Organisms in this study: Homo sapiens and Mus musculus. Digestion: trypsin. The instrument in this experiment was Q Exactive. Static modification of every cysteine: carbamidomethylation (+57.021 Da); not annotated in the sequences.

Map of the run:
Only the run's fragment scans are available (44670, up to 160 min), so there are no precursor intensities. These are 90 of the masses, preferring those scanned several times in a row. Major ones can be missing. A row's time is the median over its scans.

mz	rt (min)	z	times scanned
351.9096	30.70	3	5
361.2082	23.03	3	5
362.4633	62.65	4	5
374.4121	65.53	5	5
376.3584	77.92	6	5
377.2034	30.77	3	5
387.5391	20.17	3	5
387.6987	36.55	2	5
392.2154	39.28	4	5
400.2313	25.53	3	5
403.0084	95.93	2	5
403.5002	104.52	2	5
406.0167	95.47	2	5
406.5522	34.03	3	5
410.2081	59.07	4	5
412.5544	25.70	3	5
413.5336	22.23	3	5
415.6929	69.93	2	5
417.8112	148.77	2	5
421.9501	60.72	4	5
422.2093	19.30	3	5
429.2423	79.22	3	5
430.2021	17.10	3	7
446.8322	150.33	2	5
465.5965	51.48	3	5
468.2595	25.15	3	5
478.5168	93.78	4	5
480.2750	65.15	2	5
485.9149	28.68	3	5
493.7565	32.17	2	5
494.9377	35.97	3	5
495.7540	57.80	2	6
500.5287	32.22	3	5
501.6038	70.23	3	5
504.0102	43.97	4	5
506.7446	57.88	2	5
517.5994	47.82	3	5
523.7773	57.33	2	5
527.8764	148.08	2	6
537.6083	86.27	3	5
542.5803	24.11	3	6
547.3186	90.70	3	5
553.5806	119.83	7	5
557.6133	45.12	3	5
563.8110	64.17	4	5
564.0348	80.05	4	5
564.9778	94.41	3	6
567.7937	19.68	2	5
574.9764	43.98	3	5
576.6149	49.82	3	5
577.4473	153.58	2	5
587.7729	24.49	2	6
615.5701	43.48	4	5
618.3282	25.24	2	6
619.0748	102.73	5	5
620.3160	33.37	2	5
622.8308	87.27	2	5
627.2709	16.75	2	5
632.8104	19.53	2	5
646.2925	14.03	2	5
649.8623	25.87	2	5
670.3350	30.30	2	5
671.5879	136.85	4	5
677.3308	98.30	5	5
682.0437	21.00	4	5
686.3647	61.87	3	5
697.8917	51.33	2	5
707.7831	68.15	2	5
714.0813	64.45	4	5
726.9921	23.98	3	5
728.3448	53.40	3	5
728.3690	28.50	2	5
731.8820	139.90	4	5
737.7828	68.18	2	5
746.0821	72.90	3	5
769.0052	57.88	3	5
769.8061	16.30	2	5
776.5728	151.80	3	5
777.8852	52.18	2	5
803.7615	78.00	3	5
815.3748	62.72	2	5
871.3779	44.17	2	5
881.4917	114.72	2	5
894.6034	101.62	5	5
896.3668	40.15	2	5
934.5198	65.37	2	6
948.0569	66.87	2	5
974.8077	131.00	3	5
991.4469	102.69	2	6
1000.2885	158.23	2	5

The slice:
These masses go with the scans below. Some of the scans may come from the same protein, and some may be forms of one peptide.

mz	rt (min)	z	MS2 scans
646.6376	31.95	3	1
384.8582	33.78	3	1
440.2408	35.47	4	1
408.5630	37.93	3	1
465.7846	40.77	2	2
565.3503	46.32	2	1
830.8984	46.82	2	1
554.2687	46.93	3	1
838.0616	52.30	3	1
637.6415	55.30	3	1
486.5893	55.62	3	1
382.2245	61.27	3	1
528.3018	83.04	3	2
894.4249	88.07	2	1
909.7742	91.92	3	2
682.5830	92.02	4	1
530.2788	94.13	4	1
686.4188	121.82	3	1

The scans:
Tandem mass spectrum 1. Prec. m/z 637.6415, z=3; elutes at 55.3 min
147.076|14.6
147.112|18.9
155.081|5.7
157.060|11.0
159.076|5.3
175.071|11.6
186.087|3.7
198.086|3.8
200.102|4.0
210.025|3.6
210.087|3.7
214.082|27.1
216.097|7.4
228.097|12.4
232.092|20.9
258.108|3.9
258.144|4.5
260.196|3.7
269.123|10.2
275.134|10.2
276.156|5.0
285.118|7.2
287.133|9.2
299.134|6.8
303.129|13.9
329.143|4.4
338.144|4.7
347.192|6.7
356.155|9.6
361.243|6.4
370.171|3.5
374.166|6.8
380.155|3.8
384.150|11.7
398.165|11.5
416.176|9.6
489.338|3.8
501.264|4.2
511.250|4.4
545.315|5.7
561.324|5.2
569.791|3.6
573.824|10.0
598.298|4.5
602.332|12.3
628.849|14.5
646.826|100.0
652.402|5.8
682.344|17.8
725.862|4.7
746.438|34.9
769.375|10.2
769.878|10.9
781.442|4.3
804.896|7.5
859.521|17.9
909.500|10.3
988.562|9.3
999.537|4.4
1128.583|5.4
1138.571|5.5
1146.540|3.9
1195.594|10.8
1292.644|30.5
Peaks accounted for: y(1) +K = 147.112, y(2) +L = 260.196, y(3) +T = 361.243, y(4) +K = 489.338, y(5) +Y = 652.402, y(6) +E = 781.442, y(8) +GA = 909.500, y(11) +GGD = 1138.571, y(11)++ = 569.791, y(12) +G = 1195.594, y(12)++ = 598.298, y(13) +P = 1292.644, y(13)++ = 646.826, y(14)++ +A = 682.344, y(15)++ +S = 725.862, y(16)++ +S = 769.375, y(17)++ +A = 804.896, b(2) +SS = 175.071, b(3) +G = 232.092, b(4) +A = 303.129, b(5) +A = 374.166, b(2)-H2O = 157.060, b(3)-H2O = 214.082, b(4)-H2O = 285.118, b(5)-H2O = 356.155, a(2) = 147.076, a(4) = 275.134, int. PG = 155.081, int. AS = 159.076, int. SGA-H2O = 198.086, int. GAA = 200.102, int. SGA = 216.097, int. GAE = 258.108, int. PGGG = 269.123, int. PGGGD = 384.150, y(16)++ M+1 = 769.878
Possible peptides:
- SSGAASSAPGGGDGAEYKTLK, firm
From: RNA-binding protein 15 (RBM15, Q96T37)
Another precursor seems to contribute: AGGTEIGKTLAEK (2+, m/z 637.85): b(3) = 186.087, y(2) = 276.156, b(4) = 287.133, y(3) = 347.192, b(5) = 416.176, y(5) = 561.324, y(7) = 746.438, y(8) = 859.521, y(9) = 988.562, b(11) = 999.537, b(12) = 1128.583

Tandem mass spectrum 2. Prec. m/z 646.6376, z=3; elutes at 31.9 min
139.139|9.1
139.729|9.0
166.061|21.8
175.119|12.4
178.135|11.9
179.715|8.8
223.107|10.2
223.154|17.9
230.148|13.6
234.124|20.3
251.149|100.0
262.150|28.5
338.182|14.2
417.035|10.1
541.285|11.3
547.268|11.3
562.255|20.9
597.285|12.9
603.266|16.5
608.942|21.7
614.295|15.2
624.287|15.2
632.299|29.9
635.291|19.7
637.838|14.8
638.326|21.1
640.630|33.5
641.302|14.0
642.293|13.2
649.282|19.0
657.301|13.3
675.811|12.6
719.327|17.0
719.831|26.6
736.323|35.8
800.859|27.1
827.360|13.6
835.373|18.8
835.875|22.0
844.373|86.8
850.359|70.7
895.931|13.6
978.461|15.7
Peaks accounted for: y(1) +R = 175.119, y(2) +S = 262.150, y(6) = 562.255, y(7) +S = 649.282, y(8) +S = 736.323, y(9) +N = 850.359, y(10) +K = 978.461, y(13)++ +PST = 632.299, y(14)++ +S = 675.811, y(15)++ +S = 719.327, y(16)++ +Y = 800.859, y(17)++ +S = 844.373, y(18)+++ +H = 608.942, b(2) +LH = 251.149, b(3) +S = 338.182, y(17)-H2O++ = 835.373, y(17)-NH3++ = 835.875, b(6)-H2O = 657.301, a(2) = 223.154, prec-H2O+++ = 640.630, int. TK = 230.148, y(15)++ M+1 = 719.831
Possible peptides:
- LHSYSSPSTKNSSGGGESR, firm
From: RNA-binding protein 15 (RBM15, Q96T37)

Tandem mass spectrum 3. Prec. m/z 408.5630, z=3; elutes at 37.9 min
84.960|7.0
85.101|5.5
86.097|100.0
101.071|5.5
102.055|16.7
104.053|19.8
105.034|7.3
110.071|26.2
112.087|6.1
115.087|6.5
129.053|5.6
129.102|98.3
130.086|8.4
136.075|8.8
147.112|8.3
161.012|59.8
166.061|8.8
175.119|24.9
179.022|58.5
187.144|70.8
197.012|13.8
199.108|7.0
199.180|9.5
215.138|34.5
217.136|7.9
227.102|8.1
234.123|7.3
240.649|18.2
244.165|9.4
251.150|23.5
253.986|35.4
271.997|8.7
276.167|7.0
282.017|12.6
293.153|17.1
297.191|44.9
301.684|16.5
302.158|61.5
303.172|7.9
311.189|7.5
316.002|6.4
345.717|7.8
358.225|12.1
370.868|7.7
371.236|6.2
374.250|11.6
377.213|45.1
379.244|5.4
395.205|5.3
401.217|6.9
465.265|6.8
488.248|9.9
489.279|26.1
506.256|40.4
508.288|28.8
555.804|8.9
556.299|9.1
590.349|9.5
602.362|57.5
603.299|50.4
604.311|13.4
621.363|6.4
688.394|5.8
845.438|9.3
Peaks accounted for: y(1) +R = 175.119, y(2) +T = 276.167, y(3) +T = 377.213, y(4) +E = 506.256, y(5)++ +P = 302.158, y(7) +EI = 845.438, y(9)+++ +HK = 370.868, b(2) +LH = 251.150, b(3) +K = 379.244, b(4) +E = 508.288, b(5)++ +I = 311.189, y(4)-H2O = 488.248, y(5)-H2O++ = 293.153, int. HKE = 395.205, immonium L/I = 86.097, immonium E = 102.055, immonium H = 110.071, immonium R-NH3 = 112.087
Possible peptides:
- LHKEIPETTR, firm
From: U4/U6 small nuclear ribonucleoprotein Prp4 (PRPF4, O43172)

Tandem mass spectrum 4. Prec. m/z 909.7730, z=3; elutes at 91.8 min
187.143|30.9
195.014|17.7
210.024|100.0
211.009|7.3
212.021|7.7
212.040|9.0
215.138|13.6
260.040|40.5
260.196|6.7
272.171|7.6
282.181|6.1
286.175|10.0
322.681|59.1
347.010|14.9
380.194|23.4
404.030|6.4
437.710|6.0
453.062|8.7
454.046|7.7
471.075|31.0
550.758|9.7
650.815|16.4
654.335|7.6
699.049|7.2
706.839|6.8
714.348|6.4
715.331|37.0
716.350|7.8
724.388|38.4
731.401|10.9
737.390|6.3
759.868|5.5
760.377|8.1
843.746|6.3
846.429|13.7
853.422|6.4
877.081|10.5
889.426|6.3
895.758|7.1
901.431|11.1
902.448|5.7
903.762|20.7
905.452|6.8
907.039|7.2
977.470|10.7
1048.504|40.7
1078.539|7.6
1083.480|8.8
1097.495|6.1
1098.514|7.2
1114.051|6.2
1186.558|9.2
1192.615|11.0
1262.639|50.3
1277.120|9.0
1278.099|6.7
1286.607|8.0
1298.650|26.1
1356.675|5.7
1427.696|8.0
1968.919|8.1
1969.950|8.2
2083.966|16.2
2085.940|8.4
Peaks accounted for: y(5)++ = 322.681, y(6)++ +D = 380.194, y(7)++ +D = 437.710, y(9)++ +PE = 550.758, y(11)++ +IS = 650.815, y(12)++ +E = 715.331, y(21)++ = 1186.558, b(14) = 1298.650, b(15) +E = 1427.696, b(15)++ = 714.348, b(20) = 1968.919, b(21) +D = 2083.966, b(25)++ = 1277.120, y(9)-NH3 = 1083.480, b(22)-H2O++ = 1097.495, prec-H2O+++ = 903.762
Possible peptides:
- VGAGAGAAPFREVDEISPEDDQRANR, good
From: RNA-binding protein 15 (RBM15, Q96T37)

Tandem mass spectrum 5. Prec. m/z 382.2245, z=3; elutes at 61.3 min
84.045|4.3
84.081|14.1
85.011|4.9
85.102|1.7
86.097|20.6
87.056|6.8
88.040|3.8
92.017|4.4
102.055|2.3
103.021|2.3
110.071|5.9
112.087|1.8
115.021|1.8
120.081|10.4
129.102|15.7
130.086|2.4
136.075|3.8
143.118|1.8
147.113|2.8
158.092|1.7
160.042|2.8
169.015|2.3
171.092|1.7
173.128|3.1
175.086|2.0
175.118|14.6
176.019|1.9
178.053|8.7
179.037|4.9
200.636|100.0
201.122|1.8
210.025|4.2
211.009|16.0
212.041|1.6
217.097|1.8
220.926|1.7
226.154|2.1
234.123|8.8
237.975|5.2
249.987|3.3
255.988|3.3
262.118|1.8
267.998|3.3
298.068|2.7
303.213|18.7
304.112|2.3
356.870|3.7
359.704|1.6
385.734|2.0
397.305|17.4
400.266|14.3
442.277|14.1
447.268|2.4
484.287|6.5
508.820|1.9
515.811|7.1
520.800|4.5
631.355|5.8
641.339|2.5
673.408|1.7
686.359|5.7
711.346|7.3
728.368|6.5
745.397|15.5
Peaks accounted for: y(1) +R = 175.118, y(2) +K = 303.213, y(3) +P = 400.266, y(3)++ = 200.636, y(6)++ +RVD = 385.734, y(7)++ +L = 442.277, y(8)++ +F = 515.811, b(2) +NF = 262.118, b(6) = 745.397, y(1)-NH3 = 158.092, b(6)-NH3 = 728.368, a(1) = 87.056, a(2) = 234.123, int. PK = 226.154, int. LRVD = 484.287, immonium K-NH3 = 84.081, immonium L/I = 86.097, immonium D = 88.040, immonium R-NH3 = 112.087, immonium F = 120.081
Possible peptides:
- NFLRVDPKR, firm
From: Protein SREK1IP1 (SREK1IP1, Q8N9Q2)

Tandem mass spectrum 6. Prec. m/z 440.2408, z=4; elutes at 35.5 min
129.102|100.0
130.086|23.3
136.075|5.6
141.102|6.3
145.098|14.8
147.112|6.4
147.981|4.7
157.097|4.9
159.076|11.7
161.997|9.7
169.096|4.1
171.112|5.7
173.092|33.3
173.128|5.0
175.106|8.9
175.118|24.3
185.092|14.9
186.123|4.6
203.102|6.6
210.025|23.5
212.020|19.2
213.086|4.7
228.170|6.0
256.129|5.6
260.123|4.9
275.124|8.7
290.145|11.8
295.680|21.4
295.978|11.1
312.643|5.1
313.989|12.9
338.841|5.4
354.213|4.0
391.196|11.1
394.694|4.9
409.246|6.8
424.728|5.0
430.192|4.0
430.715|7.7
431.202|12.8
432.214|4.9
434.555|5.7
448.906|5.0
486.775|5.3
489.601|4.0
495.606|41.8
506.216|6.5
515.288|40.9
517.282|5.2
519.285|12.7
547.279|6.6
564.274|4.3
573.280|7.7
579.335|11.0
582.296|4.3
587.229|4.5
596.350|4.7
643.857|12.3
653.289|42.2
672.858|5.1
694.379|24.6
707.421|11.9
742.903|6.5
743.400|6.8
Peaks accounted for: y(1) +R = 175.118, y(2) +D = 290.145, y(4) +KE = 547.279, y(8)++ = 486.775, y(10)++ +GK = 579.335, y(11)++ +E = 643.857, y(12)++ +T = 694.379, y(13)++ +P = 742.903, y(13)+++ = 495.606, y(14)+++ +A = 519.285, b(2) +TT = 203.102, b(2)-H2O = 185.092, b(3)-H2O = 256.129, a(2) = 175.106, y(13)++ M+1 = 743.400
Possible peptides:
- TTAPTEGKSPLKKEDR, firm
From: RNA-binding protein 15 (RBM15, Q96T37)

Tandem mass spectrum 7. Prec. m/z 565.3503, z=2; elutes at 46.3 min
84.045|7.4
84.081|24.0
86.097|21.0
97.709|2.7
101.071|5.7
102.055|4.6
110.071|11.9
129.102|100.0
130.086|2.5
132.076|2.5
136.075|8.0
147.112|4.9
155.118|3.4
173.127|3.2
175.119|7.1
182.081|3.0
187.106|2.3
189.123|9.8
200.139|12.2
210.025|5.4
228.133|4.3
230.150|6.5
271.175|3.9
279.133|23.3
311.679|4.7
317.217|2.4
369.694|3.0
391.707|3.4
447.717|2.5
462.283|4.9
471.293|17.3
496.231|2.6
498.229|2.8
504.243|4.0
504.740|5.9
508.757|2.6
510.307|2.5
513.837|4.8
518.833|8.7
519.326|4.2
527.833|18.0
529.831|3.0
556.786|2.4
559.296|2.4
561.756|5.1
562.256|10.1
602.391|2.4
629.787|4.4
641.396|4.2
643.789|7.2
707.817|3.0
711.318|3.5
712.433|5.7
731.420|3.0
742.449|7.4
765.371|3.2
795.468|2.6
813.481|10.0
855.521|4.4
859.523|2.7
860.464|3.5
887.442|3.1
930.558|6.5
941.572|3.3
Peaks accounted for: y(2) +LG = 189.123, y(3) +K = 317.217, y(6) +LAT = 602.391, y(8) +KE = 859.523, y(9) +A = 930.558, y(10)++ +K = 529.831, b(2) +AK = 200.139, b(3) +A = 271.175, b(6) +KEL = 641.396, b(7) +A = 712.433, b(8) +T = 813.481, b(9) +K = 941.572, b(9)++ = 471.293, b(10)++ +L = 527.833, b(5)-H2O = 510.307, b(8)-H2O = 795.468, b(9)-H2O++ = 462.283, b(10)-H2O++ = 518.833, immonium E-H2O = 84.045, immonium K-NH3 = 84.081, immonium L/I = 86.097, immonium E = 102.055
Possible peptides:
- AKAKELATKLG, firm
From: Large ribosomal subunit protein eL8 (RPL7A, P62424)

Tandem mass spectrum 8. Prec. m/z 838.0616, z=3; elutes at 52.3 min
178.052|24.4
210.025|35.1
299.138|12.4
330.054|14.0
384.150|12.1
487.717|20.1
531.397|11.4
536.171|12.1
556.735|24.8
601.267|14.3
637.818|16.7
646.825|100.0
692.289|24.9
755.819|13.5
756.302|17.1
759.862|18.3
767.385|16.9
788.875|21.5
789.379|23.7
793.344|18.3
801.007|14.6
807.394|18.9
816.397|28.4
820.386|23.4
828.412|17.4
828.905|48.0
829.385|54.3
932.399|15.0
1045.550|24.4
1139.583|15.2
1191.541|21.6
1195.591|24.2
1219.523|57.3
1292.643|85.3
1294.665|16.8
Peaks accounted for: y(12) = 1195.591, y(13) +P = 1292.643, y(13)++ = 646.825, b(7) = 601.267, b(12)++ = 487.717, b(15) +SSA = 1219.523, y(13)-H2O++ = 637.818, int. PGGGD = 384.150
Possible peptides:
- GGGGESRSSGAASSAPGGGDGAEYKTLK at M+1, tentative
From: RNA-binding protein 15 (RBM15, Q96T37), if the peptide is right

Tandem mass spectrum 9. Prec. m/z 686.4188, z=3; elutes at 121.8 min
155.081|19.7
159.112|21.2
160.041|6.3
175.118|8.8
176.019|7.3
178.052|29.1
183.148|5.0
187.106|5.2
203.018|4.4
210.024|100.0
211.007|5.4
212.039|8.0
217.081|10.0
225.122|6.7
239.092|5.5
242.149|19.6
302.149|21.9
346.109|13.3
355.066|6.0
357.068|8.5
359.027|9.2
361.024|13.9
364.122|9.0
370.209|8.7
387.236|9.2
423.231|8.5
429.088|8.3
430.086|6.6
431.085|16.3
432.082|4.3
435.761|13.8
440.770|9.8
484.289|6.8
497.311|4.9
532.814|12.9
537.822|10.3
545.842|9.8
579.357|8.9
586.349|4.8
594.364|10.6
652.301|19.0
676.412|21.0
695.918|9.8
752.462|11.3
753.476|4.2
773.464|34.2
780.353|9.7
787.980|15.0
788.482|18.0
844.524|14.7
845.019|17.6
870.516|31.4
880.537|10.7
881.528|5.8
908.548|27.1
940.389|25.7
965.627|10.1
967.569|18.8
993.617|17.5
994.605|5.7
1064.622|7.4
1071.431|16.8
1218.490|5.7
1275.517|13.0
Peaks accounted for: y(1) +R = 175.118, y(5) = 579.357, y(6) +P = 676.412, y(7) +P = 773.464, y(7)++ = 387.236, y(8) +P = 870.516, y(8)++ = 435.761, y(9) +P = 967.569, y(9)++ = 484.289, y(10) +P = 1064.622, y(10)++ = 532.814, y(13)++ +GRL = 695.918, y(14)++ +L = 752.462, y(15)++ +A = 787.980, y(16)++ +L = 844.524, y(17)++ +Q = 908.548, b(2) +LQ = 242.149, b(3) +Q = 370.209, b(8) = 880.537, b(8)++ = 440.770, b(9) +L = 993.617, b(9)++ = 497.311, b(10)++ +P = 545.842, b(11)++ +P = 594.364, b(2)-NH3 = 225.122, a(9) = 965.627, y(15)++ M+1 = 788.482, y(16)++ M+1 = 845.019
Possible peptides:
- LQQLALGRLPPPPPPPLPR, firm
From: RNA-binding protein 15 (RBM15, Q96T37)

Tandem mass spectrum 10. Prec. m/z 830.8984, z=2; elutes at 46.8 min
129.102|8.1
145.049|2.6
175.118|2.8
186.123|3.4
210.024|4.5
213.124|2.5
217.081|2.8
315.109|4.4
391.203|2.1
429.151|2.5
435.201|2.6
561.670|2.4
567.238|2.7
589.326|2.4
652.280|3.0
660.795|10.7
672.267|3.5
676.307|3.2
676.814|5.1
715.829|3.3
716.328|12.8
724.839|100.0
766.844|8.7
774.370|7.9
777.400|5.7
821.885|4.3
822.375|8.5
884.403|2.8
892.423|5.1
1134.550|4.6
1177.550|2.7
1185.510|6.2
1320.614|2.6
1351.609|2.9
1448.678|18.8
Peaks accounted for: y(4) = 435.201, y(7) +SVR = 777.400, y(8) +D = 892.423, y(10) +NK = 1134.550, y(12) +GC = 1351.609, y(12)++ = 676.307, y(13) +P = 1448.678, y(13)++ = 724.839, y(14)++ +V = 774.370, b(2) +(ac)-AV = 213.124, b(8) = 884.403, y(1)-H2O = 129.102, y(13)-H2O++ = 715.829, y(13)-NH3++ = 716.328, prec-H2O++ = 821.885, prec-NH3++ = 822.375, int. PGC = 315.109, int. PGCN = 429.151, y(12)++ M+1 = 676.814
Possible peptides:
- (ac)-AVPGCNKDSVRAGCK, firm
From: Protein SREK1IP1 (SREK1IP1, Q8N9Q2)

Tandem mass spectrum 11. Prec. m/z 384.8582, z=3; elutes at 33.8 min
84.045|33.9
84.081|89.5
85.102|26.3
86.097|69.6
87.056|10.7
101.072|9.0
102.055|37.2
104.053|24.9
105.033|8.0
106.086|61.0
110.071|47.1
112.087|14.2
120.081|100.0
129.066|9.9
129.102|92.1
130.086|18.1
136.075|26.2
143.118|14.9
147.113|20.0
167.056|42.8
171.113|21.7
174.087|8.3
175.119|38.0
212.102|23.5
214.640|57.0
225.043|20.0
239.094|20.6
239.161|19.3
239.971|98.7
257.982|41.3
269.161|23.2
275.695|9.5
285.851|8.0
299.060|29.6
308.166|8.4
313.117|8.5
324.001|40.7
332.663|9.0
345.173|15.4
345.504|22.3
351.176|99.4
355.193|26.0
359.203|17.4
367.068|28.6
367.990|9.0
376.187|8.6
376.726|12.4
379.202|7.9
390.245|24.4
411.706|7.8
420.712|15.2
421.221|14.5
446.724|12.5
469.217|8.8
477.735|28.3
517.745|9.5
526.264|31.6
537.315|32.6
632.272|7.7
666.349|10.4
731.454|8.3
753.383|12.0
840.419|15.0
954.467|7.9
Peaks accounted for: y(1) +K = 147.113, y(3) +SR = 390.245, y(4) +F = 537.315, y(4)++ = 269.161, y(5) +E = 666.349, y(6) +S = 753.383, y(7) +S = 840.419, y(7)++ = 420.712, y(8) +N = 954.467, y(8)++ = 477.735, y(9)++ +P = 526.264, y(9)+++ = 351.176, y(1)-H2O = 129.102, y(1)-NH3 = 130.086, y(7)-H2O++ = 411.706, y(8)-NH3++ = 469.217, y(9)-NH3++ = 517.745, a(2) = 171.113, immonium E-H2O = 84.045, immonium K-NH3 = 84.081, immonium N = 87.056, immonium E = 102.055, immonium R-NH3 = 112.087, immonium F = 120.081
Possible peptides:
- TPNSSEFSRK, firm
From: Protein SREK1IP1 (SREK1IP1, Q8N9Q2)

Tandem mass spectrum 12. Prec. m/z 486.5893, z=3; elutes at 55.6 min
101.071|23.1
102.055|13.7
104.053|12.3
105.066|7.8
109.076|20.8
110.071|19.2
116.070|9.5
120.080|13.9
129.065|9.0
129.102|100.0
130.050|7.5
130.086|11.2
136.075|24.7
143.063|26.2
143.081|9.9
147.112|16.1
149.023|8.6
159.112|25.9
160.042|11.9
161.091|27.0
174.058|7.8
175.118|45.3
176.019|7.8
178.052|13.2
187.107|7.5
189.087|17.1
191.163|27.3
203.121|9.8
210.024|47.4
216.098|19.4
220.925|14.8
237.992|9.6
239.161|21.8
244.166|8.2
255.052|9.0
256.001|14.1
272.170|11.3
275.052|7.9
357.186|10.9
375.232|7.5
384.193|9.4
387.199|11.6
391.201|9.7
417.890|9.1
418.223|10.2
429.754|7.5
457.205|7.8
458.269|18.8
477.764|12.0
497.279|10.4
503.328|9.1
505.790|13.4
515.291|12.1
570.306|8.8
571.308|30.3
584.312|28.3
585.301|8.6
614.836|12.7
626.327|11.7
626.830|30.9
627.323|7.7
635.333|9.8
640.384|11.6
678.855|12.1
Peaks accounted for: y(1) +R = 175.118, y(3) +SL = 375.232, y(4) +K = 503.328, y(5) +H = 640.384, y(8)++ +QEL = 505.790, y(9)++ +M = 571.308, y(10)++ +Q = 635.333, y(11)++ +S = 678.855, b(2) +TS = 189.087, y(8)-NH3++ = 497.279, y(10)-H2O++ = 626.327, y(10)-NH3++ = 626.830, a(2) = 161.091, immonium Q = 101.071, immonium E = 102.055, immonium M = 104.053, immonium H = 110.071
Possible peptides:
- TSQMQELHKSLR, firm
From: U4/U6 small nuclear ribonucleoprotein Prp4 (PRPF4, O43172)

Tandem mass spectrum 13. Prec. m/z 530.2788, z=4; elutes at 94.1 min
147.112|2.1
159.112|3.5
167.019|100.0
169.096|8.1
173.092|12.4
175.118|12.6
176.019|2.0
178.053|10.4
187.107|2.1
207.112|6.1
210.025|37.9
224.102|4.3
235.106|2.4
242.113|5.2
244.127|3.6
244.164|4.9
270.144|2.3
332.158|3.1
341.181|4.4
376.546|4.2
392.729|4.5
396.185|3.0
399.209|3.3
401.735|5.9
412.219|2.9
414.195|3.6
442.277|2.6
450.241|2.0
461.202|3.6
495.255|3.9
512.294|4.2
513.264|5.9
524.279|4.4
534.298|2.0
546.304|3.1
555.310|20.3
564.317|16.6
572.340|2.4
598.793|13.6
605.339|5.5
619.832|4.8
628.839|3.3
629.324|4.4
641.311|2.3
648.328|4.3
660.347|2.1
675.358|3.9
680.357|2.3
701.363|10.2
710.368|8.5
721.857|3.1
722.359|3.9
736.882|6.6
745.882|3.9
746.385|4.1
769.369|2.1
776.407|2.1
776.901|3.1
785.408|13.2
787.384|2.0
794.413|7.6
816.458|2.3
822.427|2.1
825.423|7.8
Peaks accounted for: y(1) +R = 175.118, y(3)++ +RR = 244.164, y(6)++ +SLD = 401.735, y(9)++ +PLD = 564.317, y(9)+++ = 376.546, y(10)++ +E = 628.839, y(11)++ +Y = 710.368, y(12)++ +A = 745.882, y(13)++ +P = 794.413, b(2) +TA = 173.092, b(3) +A = 244.127, y(6)-H2O++ = 392.729, y(7)-H2O++ = 450.241, y(9)-H2O++ = 555.310, y(10)-H2O++ = 619.832, y(11)-H2O++ = 701.363, y(12)-H2O++ = 736.882, y(13)-H2O++ = 785.408, b(5)-H2O = 414.195, b(6)-H2O = 513.264, int. PAY = 332.158, int. PAYE = 461.202, int. PLDSLD = 641.311, y(12)++ M+1 = 746.385
Possible peptides:
- TAATSVPAYEPLDSLDRRR, firm
From: RNA-binding protein 15 (RBM15, Q96T37)

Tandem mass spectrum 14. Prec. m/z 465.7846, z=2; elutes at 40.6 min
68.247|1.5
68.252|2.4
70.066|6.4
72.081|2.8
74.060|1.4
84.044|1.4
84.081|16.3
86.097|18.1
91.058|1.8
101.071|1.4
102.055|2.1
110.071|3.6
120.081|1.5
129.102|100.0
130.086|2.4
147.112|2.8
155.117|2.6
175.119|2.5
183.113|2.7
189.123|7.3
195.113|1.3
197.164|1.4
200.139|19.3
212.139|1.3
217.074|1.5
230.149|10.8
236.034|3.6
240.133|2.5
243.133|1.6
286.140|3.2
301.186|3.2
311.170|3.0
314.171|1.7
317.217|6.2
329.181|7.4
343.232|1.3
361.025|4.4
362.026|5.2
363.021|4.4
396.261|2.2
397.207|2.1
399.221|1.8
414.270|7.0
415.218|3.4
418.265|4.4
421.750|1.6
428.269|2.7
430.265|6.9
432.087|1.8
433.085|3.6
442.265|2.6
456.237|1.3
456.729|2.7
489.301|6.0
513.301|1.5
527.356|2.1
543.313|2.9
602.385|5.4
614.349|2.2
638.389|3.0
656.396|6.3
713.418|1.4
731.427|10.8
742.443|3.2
Relative to scan 7, the neutral mass is about 199.13 Da lighter. Shared peaks include that scan's b(2), y(2), y(3) and y(6). Shifted by that mass, divided by the ion's charge: scan 7's b(6) to 442.265 (b(4) here), b(7) to 513.301 (b(5) here), b(8) to 614.349 (b(6) here), b(9) to 742.443 (b(7) here), b(10)++ to 428.269 (b(8)++ here).
Peaks accounted for: y(2) +LG = 189.123, y(3) +K = 317.217, y(4) +T = 418.265, y(5) +A = 489.301, y(6) +L = 602.385, y(7) +E = 731.427, y(8)++ +K = 430.265, b(2) +AK = 200.139, b(3) +E = 329.181, b(4) +L = 442.265, b(5) +A = 513.301, b(6) +T = 614.349, b(7) +K = 742.443, b(8)++ +L = 428.269, y(7)-H2O = 713.418, y(8)-NH3++ = 421.750, b(2)-NH3 = 183.113, b(3)-H2O = 311.170, a(3) = 301.186, a(4) = 414.270, int. ELA = 314.171, int. TKL = 343.232, int. ELAT = 415.218, immonium T = 74.060, immonium E-H2O = 84.044, immonium K-NH3 = 84.081, immonium L/I = 86.097, immonium E = 102.055
Possible peptides:
- AKELATKLG, firm
From: Large ribosomal subunit protein eL8 (RPL7A, P62424)

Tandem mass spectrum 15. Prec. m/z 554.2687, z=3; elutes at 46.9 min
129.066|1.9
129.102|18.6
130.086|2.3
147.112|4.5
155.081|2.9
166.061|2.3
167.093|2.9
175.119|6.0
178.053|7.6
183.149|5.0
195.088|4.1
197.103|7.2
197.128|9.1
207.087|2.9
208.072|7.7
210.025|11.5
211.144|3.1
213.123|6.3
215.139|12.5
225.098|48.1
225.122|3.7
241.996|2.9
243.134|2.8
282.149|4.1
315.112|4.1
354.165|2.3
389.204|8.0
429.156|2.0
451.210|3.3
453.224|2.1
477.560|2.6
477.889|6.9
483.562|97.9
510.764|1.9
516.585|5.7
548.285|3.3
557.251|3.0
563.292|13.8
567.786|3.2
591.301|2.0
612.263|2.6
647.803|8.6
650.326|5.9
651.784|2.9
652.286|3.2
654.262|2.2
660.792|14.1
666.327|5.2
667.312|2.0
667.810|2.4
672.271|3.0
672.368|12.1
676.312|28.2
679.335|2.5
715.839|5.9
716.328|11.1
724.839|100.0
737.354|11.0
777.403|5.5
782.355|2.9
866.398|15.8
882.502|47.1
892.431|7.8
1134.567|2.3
The same neutral mass as scan 10, in a different charge state and at about the same time. Recurring here: that scan's b(2), y(7), y(8), y(10), y(12)++ and y(13)++.
Peaks accounted for: y(1) +K = 147.112, y(5) = 591.301, y(7) +SV = 777.403, y(7)++ = 389.204, y(8) +D = 892.431, y(9)++ +K = 510.764, y(10) +N = 1134.567, y(10)++ = 567.786, y(11)++ +C = 647.803, y(12)++ +G = 676.312, y(12)+++ = 451.210, y(13)++ +P = 724.839, y(13)+++ = 483.562, y(14)+++ +V = 516.585, b(2) +(ac)-AV = 213.123, y(1)-H2O = 129.102, y(1)-NH3 = 130.086, y(12)-H2O++ = 667.312, y(13)-H2O++ = 715.839, y(13)-NH3++ = 716.328, int. PGC = 315.112, int. PGCN = 429.156, int. PGCNK = 557.251, int. PGCNKD = 672.271, y(12)-H2O++ M+1 = 667.810
Possible peptides:
- (ac)-AVPGCNKDSVRAGCK, firm
From: Protein SREK1IP1 (SREK1IP1, Q8N9Q2)

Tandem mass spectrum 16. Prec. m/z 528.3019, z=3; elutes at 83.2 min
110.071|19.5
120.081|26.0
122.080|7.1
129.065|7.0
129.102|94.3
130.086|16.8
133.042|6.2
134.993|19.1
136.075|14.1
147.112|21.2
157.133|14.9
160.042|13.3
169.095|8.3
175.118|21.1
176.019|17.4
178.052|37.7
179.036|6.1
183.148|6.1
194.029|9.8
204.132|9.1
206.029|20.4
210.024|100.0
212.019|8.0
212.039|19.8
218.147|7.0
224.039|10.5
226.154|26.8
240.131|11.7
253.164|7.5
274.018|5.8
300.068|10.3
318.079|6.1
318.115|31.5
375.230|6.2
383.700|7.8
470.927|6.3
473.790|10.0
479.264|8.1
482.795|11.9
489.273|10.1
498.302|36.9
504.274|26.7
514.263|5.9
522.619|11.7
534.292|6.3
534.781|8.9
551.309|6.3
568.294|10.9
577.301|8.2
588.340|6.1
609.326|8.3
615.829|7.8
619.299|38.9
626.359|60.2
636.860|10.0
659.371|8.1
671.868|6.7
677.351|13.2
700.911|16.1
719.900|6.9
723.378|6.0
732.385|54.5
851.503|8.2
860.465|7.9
Peaks accounted for: y(1) +R = 175.118, y(3) +VT = 375.230, y(4) +E = 504.274, y(5) +D = 619.299, y(6) +L = 732.385, y(7) +K = 860.465, y(8)++ +P = 479.264, b(4) = 498.302, b(5) +Q = 626.359, b(7) +PK = 851.503, b(8)++ +L = 482.795, y(9)-H2O++ = 534.292, y(9)-NH3++ = 534.781, b(2)-NH3 = 253.164, b(5)-NH3 = 609.326, b(8)-H2O++ = 473.790, prec-NH3+++ = 522.619
Possible peptides:
- LRLDQPKLDEVTR, firm
From: RNA-binding protein 15 (RBM15, Q96T37) (or a close relative)

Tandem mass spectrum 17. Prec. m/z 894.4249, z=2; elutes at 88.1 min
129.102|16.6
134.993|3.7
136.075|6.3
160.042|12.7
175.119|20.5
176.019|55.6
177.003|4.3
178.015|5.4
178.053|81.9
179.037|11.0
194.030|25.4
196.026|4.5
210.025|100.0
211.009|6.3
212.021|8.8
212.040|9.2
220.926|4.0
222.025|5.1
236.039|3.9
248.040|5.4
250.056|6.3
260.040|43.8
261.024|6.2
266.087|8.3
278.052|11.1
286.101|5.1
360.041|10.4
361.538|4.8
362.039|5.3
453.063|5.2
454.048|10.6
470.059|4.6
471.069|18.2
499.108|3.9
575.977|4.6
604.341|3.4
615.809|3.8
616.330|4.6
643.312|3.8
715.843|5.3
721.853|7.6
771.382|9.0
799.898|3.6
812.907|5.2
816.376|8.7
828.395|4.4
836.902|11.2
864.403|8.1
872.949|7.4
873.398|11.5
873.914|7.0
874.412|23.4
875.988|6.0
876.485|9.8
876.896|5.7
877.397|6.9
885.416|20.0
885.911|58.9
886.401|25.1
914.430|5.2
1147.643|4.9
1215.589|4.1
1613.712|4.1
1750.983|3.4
Peaks accounted for: y(1) +R = 175.119, y(6) = 874.412, y(10)++ = 715.843, y(12)++ +LE = 836.902, b(5) = 643.312, b(7) +RD = 914.430, b(12) = 1613.712, y(12)-NH3++ = 828.395, prec-H2O++ = 885.416, prec-NH3++ = 885.911, immonium Y = 136.075
Possible peptides:
- DLERERDYPFYER, good
From: RNA-binding protein 15 (RBM15, Q96T37)

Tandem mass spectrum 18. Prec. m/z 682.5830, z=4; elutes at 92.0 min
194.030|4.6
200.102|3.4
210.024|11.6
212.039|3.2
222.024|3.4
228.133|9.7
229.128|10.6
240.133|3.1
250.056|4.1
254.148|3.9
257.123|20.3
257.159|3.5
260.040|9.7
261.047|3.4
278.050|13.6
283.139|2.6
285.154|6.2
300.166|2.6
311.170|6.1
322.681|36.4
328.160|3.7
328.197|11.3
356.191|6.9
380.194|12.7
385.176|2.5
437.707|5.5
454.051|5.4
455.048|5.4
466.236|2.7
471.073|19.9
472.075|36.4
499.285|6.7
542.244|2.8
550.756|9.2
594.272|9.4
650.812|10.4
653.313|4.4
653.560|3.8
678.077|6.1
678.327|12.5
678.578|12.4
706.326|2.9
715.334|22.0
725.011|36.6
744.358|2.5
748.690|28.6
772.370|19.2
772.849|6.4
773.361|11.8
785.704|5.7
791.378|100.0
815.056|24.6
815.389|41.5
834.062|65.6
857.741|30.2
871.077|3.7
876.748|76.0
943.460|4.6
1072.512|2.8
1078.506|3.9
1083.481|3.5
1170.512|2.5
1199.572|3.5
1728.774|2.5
The same neutral mass as scan 4, in a different charge state and at about the same time. Shared peaks include scan 4's y(5)++, y(6)++, y(7)++, y(9)++, y(11)++ and y(12)++.
Peaks accounted for: y(5)++ = 322.681, y(6)++ +D = 380.194, y(7)++ +D = 437.707, y(9)++ +PE = 550.756, y(10)++ +S = 594.272, y(11)++ +I = 650.812, y(12)++ +E = 715.334, y(13)++ +D = 772.849, y(18)+++ = 725.011, y(19)+++ +A = 748.690, y(20)+++ +A = 772.370, y(21)+++ +G = 791.378, y(22)+++ +A = 815.056, y(23)+++ +G = 834.062, y(24)+++ +A = 857.741, y(25)+++ +G = 876.748, b(3) +VGA = 228.133, b(4) +G = 285.154, b(5) +A = 356.191, y(9)-NH3 = 1083.481, y(9)-NH3++ = 542.244, y(10)-NH3 = 1170.512, y(12)-H2O++ = 706.326, y(18)-NH3++ = 1078.506, b(7)-H2O = 466.236, a(4) = 257.159, a(5) = 328.197, prec-H2O++++ = 678.077, prec-NH3++++ = 678.327, int. AGA = 200.102, int. AAP = 240.133, int. GAGA = 257.123, prec-NH3++++ M+1 = 678.578, y(22)+++ M+1 = 815.389
Possible peptides:
- VGAGAGAAPFREVDEISPEDDQRANR, firm
From: RNA-binding protein 15 (RBM15, Q96T37)

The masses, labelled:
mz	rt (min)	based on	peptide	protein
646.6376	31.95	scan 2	LHSYSSPSTKNSSGGGESR	RBM15
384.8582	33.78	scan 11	TPNSSEFSRK	SREK1IP1
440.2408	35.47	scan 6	TTAPTEGKSPLKKEDR	RBM15
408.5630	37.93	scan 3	LHKEIPETTR	PRPF4
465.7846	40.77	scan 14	AKELATKLG	RPL7A
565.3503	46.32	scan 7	AKAKELATKLG	RPL7A
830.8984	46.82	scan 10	(ac)-AVPGCNKDSVRAGCK	SREK1IP1
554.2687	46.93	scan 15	(ac)-AVPGCNKDSVRAGCK	SREK1IP1
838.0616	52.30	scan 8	GGGGESRSSGAASSAPGGGDGAEYKTLK at M+1 (uncertain)	RBM15, if the peptide is right
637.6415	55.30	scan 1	SSGAASSAPGGGDGAEYKTLK	RBM15
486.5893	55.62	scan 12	TSQMQELHKSLR	PRPF4
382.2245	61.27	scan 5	NFLRVDPKR	SREK1IP1
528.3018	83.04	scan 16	LRLDQPKLDEVTR	RBM15 (or a close relative)
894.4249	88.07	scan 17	DLERERDYPFYER	RBM15
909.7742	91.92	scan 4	VGAGAGAAPFREVDEISPEDDQRANR	RBM15
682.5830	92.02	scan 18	VGAGAGAAPFREVDEISPEDDQRANR	RBM15
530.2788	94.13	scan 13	TAATSVPAYEPLDSLDRRR	RBM15
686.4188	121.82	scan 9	LQQLALGRLPPPPPPPLPR	RBM15

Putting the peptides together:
- Scans 1, 2, 4, 6, 9, 13, 16, 17 and 18: 8 peptides of RNA-binding protein 15 (RBM15, Q96T37). These scans cover residues 123-141, 153-173, 307-338, 349-374, 600-618, 733-748 and 835-847 of its 977 residues. 1 of the peptides could also come from a close relative. Scan 8 may belong here too.
- Scans 3 and 12: 2 peptides of U4/U6 small nuclear ribonucleoprotein Prp4 (PRPF4, O43172). These scans cover residues 198-219 of its 522 residues.
- Scans 5, 10, 11 and 15: 3 peptides of Protein SREK1IP1 (SREK1IP1, Q8N9Q2). These scans cover residues 2-16, 30-38 and 146-155 of its 155 residues.
- Scans 7 and 14: 2 peptides of Large ribosomal subunit protein eL8 (RPL7A, P62424). These scans cover residues 256-266 of its 266 residues.